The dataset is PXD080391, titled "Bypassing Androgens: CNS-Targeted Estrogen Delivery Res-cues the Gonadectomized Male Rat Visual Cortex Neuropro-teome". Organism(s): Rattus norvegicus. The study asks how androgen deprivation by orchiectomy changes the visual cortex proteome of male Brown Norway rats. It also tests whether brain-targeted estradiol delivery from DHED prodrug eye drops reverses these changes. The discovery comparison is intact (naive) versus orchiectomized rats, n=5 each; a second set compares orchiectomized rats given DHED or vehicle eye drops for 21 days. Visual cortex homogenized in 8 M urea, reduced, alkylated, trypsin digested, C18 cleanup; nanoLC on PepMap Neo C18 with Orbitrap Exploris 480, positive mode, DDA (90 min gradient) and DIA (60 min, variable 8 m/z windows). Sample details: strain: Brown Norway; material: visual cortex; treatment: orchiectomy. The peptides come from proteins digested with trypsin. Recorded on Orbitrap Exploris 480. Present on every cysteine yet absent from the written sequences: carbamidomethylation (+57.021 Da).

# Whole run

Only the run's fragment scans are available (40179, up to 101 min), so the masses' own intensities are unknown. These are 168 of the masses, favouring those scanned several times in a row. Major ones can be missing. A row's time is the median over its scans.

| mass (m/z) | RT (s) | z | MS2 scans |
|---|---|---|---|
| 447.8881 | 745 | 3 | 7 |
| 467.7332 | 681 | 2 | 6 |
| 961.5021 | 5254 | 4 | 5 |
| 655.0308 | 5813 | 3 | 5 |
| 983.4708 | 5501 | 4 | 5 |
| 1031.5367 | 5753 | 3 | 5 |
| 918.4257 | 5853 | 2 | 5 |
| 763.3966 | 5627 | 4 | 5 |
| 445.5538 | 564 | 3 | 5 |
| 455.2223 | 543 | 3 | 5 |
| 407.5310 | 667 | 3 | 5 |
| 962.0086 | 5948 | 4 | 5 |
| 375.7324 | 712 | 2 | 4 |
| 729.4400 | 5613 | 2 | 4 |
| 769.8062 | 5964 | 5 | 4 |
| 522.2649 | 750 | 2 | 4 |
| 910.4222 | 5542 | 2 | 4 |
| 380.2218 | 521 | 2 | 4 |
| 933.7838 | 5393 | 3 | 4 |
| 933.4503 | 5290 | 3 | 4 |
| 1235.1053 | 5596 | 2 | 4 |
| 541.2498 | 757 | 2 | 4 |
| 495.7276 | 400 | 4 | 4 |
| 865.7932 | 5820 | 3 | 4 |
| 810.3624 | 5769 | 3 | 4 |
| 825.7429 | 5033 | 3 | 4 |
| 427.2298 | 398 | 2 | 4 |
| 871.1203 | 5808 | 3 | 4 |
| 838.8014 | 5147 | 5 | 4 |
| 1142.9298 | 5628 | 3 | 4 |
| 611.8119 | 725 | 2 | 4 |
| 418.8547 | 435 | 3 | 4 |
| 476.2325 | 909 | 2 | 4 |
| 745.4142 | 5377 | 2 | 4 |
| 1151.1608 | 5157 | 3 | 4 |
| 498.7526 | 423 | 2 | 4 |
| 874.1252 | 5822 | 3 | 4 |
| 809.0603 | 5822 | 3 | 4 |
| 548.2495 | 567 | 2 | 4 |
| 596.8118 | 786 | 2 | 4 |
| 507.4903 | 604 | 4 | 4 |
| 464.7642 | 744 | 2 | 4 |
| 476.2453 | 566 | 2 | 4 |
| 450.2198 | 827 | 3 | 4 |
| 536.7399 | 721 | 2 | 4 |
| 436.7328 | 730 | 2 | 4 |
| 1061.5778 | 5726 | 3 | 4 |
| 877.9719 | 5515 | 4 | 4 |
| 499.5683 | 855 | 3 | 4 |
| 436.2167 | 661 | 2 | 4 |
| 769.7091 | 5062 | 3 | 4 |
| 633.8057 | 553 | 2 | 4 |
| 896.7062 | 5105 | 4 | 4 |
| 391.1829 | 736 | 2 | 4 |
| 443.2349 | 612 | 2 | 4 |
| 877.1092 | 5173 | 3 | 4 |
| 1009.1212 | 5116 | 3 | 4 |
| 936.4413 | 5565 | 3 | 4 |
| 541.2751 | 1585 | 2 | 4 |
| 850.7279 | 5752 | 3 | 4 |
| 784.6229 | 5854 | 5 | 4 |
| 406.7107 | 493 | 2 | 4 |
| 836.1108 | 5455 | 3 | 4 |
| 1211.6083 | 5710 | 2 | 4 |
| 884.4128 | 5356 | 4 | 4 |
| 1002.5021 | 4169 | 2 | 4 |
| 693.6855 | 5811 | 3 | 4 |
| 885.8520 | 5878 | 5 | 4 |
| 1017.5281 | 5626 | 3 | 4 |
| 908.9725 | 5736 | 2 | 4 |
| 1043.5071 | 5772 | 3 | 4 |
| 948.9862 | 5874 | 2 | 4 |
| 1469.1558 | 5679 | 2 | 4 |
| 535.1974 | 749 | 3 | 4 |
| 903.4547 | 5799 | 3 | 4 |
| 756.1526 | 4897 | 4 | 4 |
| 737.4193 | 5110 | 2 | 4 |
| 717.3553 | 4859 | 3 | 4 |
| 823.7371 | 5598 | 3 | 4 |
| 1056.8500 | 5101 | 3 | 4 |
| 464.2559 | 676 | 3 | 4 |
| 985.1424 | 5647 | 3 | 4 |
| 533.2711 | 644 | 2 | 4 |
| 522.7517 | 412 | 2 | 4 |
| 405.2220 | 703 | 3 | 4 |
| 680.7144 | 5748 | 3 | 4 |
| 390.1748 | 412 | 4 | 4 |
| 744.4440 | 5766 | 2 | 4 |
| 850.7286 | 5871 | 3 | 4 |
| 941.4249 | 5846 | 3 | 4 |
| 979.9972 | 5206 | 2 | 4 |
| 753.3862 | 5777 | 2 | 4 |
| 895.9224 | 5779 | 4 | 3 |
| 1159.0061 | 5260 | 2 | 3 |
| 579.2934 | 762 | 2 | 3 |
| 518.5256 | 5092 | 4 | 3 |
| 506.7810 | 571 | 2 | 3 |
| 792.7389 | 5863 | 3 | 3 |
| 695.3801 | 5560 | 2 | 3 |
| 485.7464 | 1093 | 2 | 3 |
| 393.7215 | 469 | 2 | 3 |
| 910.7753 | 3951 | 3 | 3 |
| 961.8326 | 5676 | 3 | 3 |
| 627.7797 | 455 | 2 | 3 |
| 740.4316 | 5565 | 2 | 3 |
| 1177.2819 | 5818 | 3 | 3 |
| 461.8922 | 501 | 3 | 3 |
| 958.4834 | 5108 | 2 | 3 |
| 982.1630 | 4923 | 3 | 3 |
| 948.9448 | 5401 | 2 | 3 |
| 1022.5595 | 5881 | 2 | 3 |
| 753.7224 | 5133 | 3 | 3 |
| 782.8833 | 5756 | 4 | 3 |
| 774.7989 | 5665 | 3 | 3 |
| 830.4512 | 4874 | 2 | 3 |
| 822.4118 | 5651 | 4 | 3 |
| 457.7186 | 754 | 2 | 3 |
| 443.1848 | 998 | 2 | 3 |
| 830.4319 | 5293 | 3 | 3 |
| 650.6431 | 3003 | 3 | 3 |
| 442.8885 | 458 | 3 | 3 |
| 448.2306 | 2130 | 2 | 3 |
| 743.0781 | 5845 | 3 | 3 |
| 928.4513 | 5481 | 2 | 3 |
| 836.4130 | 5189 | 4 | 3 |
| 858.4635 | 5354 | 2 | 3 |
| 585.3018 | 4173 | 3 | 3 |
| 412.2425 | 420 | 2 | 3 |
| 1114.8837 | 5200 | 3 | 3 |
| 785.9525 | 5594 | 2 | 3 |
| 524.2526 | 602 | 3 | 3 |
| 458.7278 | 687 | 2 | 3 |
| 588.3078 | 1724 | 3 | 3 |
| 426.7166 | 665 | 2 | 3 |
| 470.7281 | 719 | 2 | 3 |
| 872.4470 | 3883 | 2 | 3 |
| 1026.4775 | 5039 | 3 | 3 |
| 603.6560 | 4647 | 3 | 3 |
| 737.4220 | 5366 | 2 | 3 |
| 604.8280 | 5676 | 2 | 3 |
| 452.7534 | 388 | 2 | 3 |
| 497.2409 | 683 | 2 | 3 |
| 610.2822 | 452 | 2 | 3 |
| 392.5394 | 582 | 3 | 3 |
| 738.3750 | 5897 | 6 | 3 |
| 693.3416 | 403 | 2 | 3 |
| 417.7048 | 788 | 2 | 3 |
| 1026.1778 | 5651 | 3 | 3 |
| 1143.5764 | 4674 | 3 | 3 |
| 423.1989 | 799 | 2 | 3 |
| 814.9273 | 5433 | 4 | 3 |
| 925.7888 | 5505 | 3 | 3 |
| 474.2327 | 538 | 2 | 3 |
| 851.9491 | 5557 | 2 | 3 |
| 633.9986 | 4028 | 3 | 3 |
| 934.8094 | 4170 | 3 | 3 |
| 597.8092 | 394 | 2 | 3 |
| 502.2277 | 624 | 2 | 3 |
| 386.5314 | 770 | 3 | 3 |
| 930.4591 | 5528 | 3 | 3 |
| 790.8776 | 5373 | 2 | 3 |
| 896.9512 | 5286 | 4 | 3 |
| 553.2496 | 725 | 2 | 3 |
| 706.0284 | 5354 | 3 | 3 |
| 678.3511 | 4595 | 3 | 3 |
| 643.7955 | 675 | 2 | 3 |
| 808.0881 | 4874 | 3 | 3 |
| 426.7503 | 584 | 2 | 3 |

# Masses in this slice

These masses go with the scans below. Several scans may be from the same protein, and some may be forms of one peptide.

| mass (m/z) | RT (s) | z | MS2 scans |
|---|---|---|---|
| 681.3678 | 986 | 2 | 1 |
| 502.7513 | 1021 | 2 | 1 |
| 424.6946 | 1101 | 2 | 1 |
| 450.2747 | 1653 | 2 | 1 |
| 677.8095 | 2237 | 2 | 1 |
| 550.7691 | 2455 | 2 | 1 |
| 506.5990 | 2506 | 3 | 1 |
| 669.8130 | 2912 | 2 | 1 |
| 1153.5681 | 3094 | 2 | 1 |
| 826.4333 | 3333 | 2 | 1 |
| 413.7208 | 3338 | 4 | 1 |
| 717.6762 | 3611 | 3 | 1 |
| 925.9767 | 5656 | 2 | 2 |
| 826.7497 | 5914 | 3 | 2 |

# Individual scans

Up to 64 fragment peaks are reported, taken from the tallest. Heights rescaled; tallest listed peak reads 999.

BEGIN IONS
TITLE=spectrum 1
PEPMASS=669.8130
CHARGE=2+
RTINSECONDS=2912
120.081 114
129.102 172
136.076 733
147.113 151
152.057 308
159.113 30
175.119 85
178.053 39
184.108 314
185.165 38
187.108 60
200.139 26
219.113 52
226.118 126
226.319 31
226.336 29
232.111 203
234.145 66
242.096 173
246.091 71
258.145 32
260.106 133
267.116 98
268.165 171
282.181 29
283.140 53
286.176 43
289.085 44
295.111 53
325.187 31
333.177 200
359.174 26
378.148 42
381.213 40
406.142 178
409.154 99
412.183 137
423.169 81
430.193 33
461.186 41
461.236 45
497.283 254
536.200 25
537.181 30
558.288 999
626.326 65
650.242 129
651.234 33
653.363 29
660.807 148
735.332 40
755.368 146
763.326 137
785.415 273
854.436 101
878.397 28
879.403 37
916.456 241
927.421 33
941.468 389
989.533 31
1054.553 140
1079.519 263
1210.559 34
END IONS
Best match: QMYMNLPQGEK (confidence 0.99)
Fragment assignments:
147.113,y1
333.177,y3
461.236,y4
558.288,y5
785.415,y7
916.456,y8
1079.519,y9
1210.559,y10
260.106,b2
423.169,b3
878.397,b7
129.102,y1-H2O
258.145,y2-H2O
653.363,y6-H2O
242.096,b2-H2O
406.142,b3-NH3
536.200,b4-H2O
537.181,b4-NH3
650.242,b5-H2O
763.326,b6-H2O
232.111,a2
660.807,prec-H2O^2
226.118,int. PQ
246.091,int. MN
267.116,int. MY-CO
283.140,int. PQG
295.111,int. MY
325.187,int. NLP
359.174,int. MNL
409.154,int. YMN
412.183,int. PQGE
136.076,immonium Y
Apparently also in the isolation window: VSVISVEEPPQR (2+), giving y1 175.119, b2 187.108, b3 286.176, y4 497.283, y5 626.326, y6 755.368, y7 854.436, y8 941.468, y9 1054.553

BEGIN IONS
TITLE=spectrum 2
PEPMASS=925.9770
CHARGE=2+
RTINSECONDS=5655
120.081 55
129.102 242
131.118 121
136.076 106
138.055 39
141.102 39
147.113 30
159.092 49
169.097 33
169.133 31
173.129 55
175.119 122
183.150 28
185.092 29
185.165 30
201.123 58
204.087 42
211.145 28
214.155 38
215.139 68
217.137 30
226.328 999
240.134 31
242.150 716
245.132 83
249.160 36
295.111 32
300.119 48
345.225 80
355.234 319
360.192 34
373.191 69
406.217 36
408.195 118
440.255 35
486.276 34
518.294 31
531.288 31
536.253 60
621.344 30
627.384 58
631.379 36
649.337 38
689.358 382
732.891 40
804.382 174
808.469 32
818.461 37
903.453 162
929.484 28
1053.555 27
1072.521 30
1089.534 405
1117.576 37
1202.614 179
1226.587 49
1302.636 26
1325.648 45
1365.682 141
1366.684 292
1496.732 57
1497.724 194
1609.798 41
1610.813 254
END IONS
Best match: IQLMYIWVDGTGEGLR (confidence 0.99)
Fragment assignments:
175.119,y1
345.225,y3
531.288,y5
689.358,y7
804.382,y8
903.453,y9
1089.534,y10
1202.614,y11
1365.682,y12
1496.732,y13
1609.798,y14
242.150,b2
355.234,b3
486.276,b4
649.337,b5
214.155,a2
621.344,a5
217.137,int. LM-CO
245.132,int. LM
295.111,int. MY
373.191,int. QLM
408.195,int. LMY
536.253,int. QLMY
136.076,immonium Y
159.092,immonium W

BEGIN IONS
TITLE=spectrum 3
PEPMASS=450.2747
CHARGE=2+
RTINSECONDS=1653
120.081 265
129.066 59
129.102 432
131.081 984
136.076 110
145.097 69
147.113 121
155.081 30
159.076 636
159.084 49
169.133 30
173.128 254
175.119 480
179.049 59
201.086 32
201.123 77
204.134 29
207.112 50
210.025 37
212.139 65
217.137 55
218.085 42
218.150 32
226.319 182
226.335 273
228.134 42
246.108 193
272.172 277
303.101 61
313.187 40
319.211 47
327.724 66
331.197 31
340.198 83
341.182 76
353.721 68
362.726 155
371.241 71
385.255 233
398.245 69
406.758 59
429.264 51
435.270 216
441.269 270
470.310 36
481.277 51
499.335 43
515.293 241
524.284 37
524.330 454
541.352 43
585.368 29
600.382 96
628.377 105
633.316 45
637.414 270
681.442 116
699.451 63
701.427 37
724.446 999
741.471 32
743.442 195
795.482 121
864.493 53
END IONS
Best match: SASIRIPR (confidence 0.99)
Fragment assignments:
175.119,y1
272.172,y2
385.255,y3
541.352,y4
327.724,y5^2
741.471,y6
371.241,y6^2
406.758,y7^2
159.076,b2
246.108,b3
515.293,b5
628.377,b6
524.330,y4-NH3
637.414,y5-NH3
319.211,y5-NH3^2
724.446,y6-NH3
362.726,y6-NH3^2
795.482,y7-NH3
398.245,y7-NH3^2
341.182,b4-H2O
131.081,a2
600.382,a6
441.269,prec-H2O^2
173.128,int. SI-CO
201.123,int. SI
470.310,int. SIRI

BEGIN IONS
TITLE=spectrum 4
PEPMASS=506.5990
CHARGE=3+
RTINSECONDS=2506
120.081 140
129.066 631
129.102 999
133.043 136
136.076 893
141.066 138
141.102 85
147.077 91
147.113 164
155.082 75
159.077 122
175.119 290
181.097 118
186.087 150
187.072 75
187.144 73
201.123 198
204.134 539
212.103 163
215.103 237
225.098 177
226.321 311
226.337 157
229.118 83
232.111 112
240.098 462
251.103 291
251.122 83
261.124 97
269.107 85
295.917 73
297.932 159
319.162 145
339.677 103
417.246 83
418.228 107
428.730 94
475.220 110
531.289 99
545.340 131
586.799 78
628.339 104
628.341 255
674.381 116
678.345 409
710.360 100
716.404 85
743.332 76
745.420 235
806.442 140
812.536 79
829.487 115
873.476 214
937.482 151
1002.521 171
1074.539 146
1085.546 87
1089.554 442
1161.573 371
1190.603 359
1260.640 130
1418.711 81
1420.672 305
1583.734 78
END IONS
Best match: VDLTSEQAEKLER (confidence 0.99)
Fragment assignments:
175.119,y1
417.246,y3
545.340,y4
674.381,y5
745.420,y6
873.476,y7
1002.521,y8
1089.554,y9
1190.603,y10
1418.711,y12
215.103,b2
428.730,y7-NH3^2
586.799,y10-H2O^2
Apparently also in the isolation window: EQADYCVSHMKPYVDGK (4+), giving y1 147.113, y2 204.134, y3 319.162, y4 418.228, y6 678.345, y7 806.442, y8 937.482, y9 1074.539, y10 1161.573, y11 1260.640, y12 1420.672, y13 1583.734

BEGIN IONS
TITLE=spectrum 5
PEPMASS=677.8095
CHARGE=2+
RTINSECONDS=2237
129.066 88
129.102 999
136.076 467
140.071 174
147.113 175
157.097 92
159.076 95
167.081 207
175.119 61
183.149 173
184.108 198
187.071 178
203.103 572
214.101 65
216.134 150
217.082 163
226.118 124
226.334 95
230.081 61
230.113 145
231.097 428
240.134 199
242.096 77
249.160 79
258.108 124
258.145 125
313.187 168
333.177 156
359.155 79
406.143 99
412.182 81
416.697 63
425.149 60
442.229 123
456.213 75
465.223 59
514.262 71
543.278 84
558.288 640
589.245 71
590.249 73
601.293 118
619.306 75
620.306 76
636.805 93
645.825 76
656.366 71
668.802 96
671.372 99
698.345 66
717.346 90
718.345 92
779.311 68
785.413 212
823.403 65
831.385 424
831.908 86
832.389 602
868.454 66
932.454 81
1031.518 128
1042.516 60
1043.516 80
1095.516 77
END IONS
Relative to scan 1, the neutral mass is about 15.99 Da heavier. The peaks in common include that scan's y1, y3, y5 and y7. Shifted by that mass: that scan's y8 to 932.454, y9 to 1095.516.
Best match: QMYM(+15.99)NLPQGEK (confidence 0.99)
Fragment assignments:
147.113,y1
333.177,y3
558.288,y5
671.372,y6
785.413,y7
932.454,y8
1095.516,y9
129.102,y1-H2O
258.145,y2-H2O
868.454,y8-CH4SO
1031.518,y9-CH4SO
242.096,b2-H2O
406.143,b3-NH3
668.802,prec-H2O^2
412.182,int. PQGE
425.149,int. YM(+15.99)N
136.076,immonium Y

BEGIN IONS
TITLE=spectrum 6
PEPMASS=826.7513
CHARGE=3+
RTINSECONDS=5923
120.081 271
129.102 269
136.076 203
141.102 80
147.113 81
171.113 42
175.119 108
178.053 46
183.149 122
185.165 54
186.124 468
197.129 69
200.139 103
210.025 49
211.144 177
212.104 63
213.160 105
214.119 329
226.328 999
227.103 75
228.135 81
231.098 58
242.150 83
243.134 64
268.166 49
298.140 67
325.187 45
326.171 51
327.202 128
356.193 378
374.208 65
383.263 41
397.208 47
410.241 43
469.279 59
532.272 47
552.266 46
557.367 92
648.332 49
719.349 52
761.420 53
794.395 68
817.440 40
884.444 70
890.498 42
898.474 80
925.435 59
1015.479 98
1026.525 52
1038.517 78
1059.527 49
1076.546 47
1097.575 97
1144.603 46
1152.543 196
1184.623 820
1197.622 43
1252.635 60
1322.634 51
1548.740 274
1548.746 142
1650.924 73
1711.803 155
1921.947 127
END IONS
Best match: NVITEPIYPEAVHMFAVNMFR (confidence 0.99)
Fragment assignments:
175.119,y1
884.444,y7
1015.479,y8
1152.543,y9
1548.746,y13
1711.803,y14
1921.947,y16
214.119,b2
327.202,b3
410.241,b4-H2O
186.124,a2
298.140,int. PEA
374.208,int. PIY
397.208,int. PEAV
120.081,immonium F
136.076,immonium Y
Apparently also in the isolation window: LVLEVAQHLGESTVR (2+), giving b2 213.160, y6 648.332, y7 761.420, y8 898.474, y9 1026.525, y10 1097.575

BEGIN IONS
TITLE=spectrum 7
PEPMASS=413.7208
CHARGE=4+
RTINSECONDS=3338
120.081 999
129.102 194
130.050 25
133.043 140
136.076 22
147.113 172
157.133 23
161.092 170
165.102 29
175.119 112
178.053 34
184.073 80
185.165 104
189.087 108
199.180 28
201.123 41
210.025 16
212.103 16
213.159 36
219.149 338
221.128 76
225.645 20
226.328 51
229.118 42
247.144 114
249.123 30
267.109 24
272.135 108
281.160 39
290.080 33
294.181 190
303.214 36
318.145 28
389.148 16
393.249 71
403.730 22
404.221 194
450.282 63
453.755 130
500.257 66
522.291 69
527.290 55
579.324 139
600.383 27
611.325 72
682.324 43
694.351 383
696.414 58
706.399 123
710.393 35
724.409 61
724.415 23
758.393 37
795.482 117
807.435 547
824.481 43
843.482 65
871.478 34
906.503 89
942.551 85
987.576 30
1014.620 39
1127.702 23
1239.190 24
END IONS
Best match: RDPNKLVFCEVFK (confidence 0.99)
Fragment assignments:
147.113,y1
294.181,y2
393.249,y3
522.291,y4
682.324,y5
272.135,b2
611.325,b5
724.409,b6
129.102,y1-H2O
706.399,b6-H2O
403.730,b7-NH3^2
696.414,a6
389.148,int. CEV
120.081,immonium F
133.043,immonium C(cam)
Apparently also in the isolation window: STFVLDEFKR (3+), giving y1 175.119, b2 189.087, y2 303.214, y3 450.282, y4 579.324, y5 694.351, y6 807.435, y7 906.503

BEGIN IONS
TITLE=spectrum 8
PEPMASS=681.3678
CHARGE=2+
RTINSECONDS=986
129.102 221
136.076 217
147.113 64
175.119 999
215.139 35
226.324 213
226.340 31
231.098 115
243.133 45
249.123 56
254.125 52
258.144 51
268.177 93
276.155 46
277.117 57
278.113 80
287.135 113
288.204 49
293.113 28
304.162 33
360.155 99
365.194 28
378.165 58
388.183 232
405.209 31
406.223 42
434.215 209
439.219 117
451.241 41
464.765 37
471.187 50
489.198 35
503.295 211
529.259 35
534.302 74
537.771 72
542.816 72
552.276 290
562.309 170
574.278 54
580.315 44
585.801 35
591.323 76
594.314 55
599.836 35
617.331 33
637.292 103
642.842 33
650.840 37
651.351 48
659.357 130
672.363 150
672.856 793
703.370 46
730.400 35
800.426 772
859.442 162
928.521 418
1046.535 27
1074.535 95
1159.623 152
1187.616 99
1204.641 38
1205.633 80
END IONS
Best match: YNRKPAETNLR (confidence 0.99)
Fragment assignments:
175.119,y1
288.204,y2
503.295,y4
703.370,y6
800.426,y7
928.521,y8
464.765,y8^2
542.816,y9^2
599.836,y10^2
278.113,b2
434.215,b3
562.309,b4
659.357,b5
730.400,b6
859.442,b7
1074.535,b9
537.771,b9^2
1187.616,b10
594.314,b10^2
534.302,y9-NH3^2
591.323,y10-NH3^2
529.259,b9-NH3^2
585.801,b10-NH3^2
406.223,a3
1046.535,a9
1159.623,a10
672.363,prec-H2O^2
672.856,prec-NH3^2
231.098,int. ET
136.076,immonium Y

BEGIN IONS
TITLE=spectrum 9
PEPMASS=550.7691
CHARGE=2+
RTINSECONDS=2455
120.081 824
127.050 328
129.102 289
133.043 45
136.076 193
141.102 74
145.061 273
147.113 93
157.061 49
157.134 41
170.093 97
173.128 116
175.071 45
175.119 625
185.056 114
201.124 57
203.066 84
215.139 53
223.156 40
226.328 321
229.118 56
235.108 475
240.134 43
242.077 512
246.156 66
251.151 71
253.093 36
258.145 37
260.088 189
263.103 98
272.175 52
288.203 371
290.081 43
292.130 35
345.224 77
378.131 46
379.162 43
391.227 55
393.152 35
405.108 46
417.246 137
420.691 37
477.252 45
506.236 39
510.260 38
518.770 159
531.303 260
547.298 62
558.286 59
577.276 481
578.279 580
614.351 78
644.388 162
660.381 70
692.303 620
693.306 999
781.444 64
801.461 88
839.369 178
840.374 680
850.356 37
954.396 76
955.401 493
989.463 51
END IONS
Best match: M(+15.99)GDHLWVAR (confidence 0.90)
Fragment assignments:
175.119,y1
246.156,y2
345.224,y3
531.303,y4
644.388,y5
781.444,y6
391.227,y6^2
477.252,y8^2
393.152,b4-CH4SO
506.236,b5-CH4SO
518.770,prec-CH4SO^2
Apparently also in the isolation window: GSDFDCELR (2+), giving b2 145.061, b3 260.088, y2 288.203, y3 417.246, y4 577.276, y5 692.303, y6 839.369, y7 954.396

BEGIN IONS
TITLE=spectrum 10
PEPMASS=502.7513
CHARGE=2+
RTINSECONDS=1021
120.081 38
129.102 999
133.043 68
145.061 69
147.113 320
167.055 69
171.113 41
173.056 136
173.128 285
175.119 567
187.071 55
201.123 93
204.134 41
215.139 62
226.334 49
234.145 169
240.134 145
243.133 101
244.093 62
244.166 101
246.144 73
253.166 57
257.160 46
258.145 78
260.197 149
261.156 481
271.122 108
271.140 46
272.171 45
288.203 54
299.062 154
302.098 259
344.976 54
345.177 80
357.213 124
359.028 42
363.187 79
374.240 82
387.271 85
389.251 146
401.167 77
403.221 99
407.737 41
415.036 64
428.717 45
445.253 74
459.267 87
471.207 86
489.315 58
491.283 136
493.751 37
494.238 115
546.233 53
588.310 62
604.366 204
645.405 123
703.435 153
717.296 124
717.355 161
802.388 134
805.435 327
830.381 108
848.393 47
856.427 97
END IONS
Best match: MREENGLR (confidence 0.99)
Fragment assignments:
175.119,y1
288.203,y2
459.267,y4
588.310,y5
717.355,y6
546.233,b4
717.296,b6
830.381,b7
856.427,y7-NH3
428.717,y7-NH3^2
271.122,b2-NH3
802.388,a7
494.238,prec-NH3^2

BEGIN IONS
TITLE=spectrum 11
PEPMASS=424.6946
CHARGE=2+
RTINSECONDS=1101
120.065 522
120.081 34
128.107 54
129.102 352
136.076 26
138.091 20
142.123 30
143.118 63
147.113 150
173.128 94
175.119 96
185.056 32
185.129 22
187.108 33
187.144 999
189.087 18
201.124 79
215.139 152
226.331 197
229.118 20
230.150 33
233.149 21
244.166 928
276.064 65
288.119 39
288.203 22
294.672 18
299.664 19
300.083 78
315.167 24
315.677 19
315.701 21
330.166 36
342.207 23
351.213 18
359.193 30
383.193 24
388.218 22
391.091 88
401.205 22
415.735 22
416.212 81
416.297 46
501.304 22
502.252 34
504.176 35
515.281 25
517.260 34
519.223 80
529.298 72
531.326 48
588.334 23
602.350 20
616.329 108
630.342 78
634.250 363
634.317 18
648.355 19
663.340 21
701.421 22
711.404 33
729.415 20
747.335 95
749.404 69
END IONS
Best match: TLDCDPK (confidence 0.99)
Fragment assignments:
147.113,y1
244.166,y2
359.193,y3
519.223,y4
634.250,y5
747.335,y6
215.139,b2
330.166,b3
129.102,y1-H2O
187.144,a2
201.124,int. LD-CO
229.118,int. LD
276.064,int. DC
391.091,int. DCD
504.176,int. LDCD

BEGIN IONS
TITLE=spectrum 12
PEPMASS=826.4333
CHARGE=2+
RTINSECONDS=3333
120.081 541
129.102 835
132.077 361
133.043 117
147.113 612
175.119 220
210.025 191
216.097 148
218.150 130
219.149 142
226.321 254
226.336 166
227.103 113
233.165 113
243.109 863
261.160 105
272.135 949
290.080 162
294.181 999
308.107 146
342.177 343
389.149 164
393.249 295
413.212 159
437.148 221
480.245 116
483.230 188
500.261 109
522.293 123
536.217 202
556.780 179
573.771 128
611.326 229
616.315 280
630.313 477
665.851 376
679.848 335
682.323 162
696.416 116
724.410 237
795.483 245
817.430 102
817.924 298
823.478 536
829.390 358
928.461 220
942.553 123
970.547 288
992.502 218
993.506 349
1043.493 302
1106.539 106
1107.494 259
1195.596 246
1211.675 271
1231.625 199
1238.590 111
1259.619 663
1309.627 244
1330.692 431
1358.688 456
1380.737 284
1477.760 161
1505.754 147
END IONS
The same neutral mass as scan 7, in a different charge state and at about the same time. Shared peaks include scan 7's b2, b5, b6, y1, y2, y3, y4 and y5.
Best match: RDPNKLVFCEVFK (confidence 0.99)
Fragment assignments:
147.113,y1
294.181,y2
393.249,y3
522.293,y4
682.323,y5
829.390,y6
928.461,y7
1380.737,y11
272.135,b2
483.230,b4
611.326,b5
724.410,b6
823.478,b7
970.547,b8
1259.619,b10
630.313,b10^2
1358.688,b11
679.848,b11^2
1505.754,b12
129.102,y1-H2O
1477.760,y12-H2O
696.416,a6
795.483,a7
942.553,a8
1231.625,a10
1330.692,a11
817.430,prec-H2O^2
817.924,prec-NH3^2
290.080,int. CE
308.107,int. FC
389.149,int. CEV
437.148,int. FCE
536.217,int. VFCE
120.081,immonium F
133.043,immonium C(cam)

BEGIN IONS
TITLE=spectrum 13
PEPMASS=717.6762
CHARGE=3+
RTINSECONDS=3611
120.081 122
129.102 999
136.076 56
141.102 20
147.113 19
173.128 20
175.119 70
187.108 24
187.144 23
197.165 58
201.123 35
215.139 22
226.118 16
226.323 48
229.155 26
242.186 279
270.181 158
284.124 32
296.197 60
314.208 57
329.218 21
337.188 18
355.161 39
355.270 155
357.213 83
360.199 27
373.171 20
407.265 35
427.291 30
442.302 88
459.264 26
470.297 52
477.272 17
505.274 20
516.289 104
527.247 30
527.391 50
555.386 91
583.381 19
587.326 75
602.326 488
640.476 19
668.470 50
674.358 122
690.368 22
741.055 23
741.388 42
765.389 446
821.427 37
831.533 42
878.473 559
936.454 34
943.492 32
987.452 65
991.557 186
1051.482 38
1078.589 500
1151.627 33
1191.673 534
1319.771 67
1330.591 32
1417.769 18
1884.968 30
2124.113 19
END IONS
Best match: LTGFHETSNIN(+0.98)DFSAGVANR (confidence 0.90)
Fragment assignments:
175.119,y1
360.199,y3
459.264,y4
516.289,y5
587.326,y6
674.358,y7
821.427,y8
936.454,y9
1051.482,y10
215.139,b2
987.452,b9
1330.591,b12
187.144,a2
120.081,immonium F

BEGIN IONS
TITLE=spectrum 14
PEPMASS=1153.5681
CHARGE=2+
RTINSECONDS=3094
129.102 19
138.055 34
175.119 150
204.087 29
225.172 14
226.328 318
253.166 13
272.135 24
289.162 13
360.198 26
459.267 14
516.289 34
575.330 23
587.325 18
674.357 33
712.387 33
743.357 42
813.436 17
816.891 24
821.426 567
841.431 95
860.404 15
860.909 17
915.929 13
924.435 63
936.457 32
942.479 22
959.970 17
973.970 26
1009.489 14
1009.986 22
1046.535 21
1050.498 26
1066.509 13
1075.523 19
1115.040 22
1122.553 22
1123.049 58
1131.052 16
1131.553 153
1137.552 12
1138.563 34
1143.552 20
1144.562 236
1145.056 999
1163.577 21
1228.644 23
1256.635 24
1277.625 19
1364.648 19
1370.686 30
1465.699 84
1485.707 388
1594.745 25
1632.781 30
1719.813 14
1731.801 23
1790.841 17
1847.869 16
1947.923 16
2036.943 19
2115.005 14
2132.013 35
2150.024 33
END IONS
Against scan 13, this peptide measures about 155.11 Da heavier. Recurring here: scan 13's y1, y3, y4, y5, y6, y7, y8 and y9. Moved by the same mass: that scan's b12 to 1485.707 (b13 here).
Best match: RLTGFHETSNINDFSAGVANR (confidence 0.99)
Fragment assignments:
175.119,y1
289.162,y2
360.198,y3
459.267,y4
516.289,y5
587.325,y6
674.357,y7
821.426,y8
936.457,y9
1050.498,y10
1163.577,y11
1277.625,y12
1364.648,y13
1465.699,y14
1594.745,y15
1731.801,y16
2036.943,y19
2150.024,y20
1075.523,y20^2
575.330,b5
712.387,b6
841.431,b7
942.479,b8
1143.552,b10
1256.635,b11
1370.686,b12
1485.707,b13
743.357,b13^2
1632.781,b14
816.891,b14^2
1719.813,b15
860.404,b15^2
1790.841,b16
1847.869,b17
924.435,b17^2
973.970,b18^2
1009.489,b19^2
2132.013,b20
1066.509,b20^2
272.135,y2-NH3
253.166,b2-NH3
915.929,b17-NH3^2
2115.005,b20-NH3
813.436,a7
1228.644,a11
1144.562,prec-H2O^2
1145.056,prec-NH3^2
860.909,b15^2 isotope
1009.986,b19^2 isotope

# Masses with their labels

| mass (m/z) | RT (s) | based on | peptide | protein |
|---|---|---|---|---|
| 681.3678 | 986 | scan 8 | YNRKPAETNLR | Glul |
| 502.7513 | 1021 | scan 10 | MREENGLR | Glul |
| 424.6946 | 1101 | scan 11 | TLDCDPK | Glul |
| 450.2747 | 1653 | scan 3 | SASIRIPR | Glul |
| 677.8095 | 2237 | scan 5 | QMYM(+15.99)NLPQGEK | Glul |
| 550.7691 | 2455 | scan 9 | M(+15.99)GDHLWVAR | Glul |
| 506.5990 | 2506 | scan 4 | VDLTSEQAEKLER | Fam98b |
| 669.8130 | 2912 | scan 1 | QMYMNLPQGEK | Glul |
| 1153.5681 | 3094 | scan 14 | RLTGFHETSNINDFSAGVANR | Glul |
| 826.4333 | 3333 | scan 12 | RDPNKLVFCEVFK | Glul |
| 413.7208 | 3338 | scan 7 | RDPNKLVFCEVFK | Glul |
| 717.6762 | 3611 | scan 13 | LTGFHETSNIN(+0.98)DFSAGVANR | Glul |
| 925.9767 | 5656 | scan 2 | IQLMYIWVDGTGEGLR | Glul |
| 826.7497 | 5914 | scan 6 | NVITEPIYPEAVHMFAVNMFR | Ppp2r5c |

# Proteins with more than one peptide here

- Scans 1, 2, 3, 5, 7, 8, 9, 10, 11, 12, 13 and 14: 10 peptides of Glutamine synthetase (Glul, P09606). These scans cover residues 15-41, 46-52, 91-114, 214-222, 261-268 and 299-327 of its 373 residues.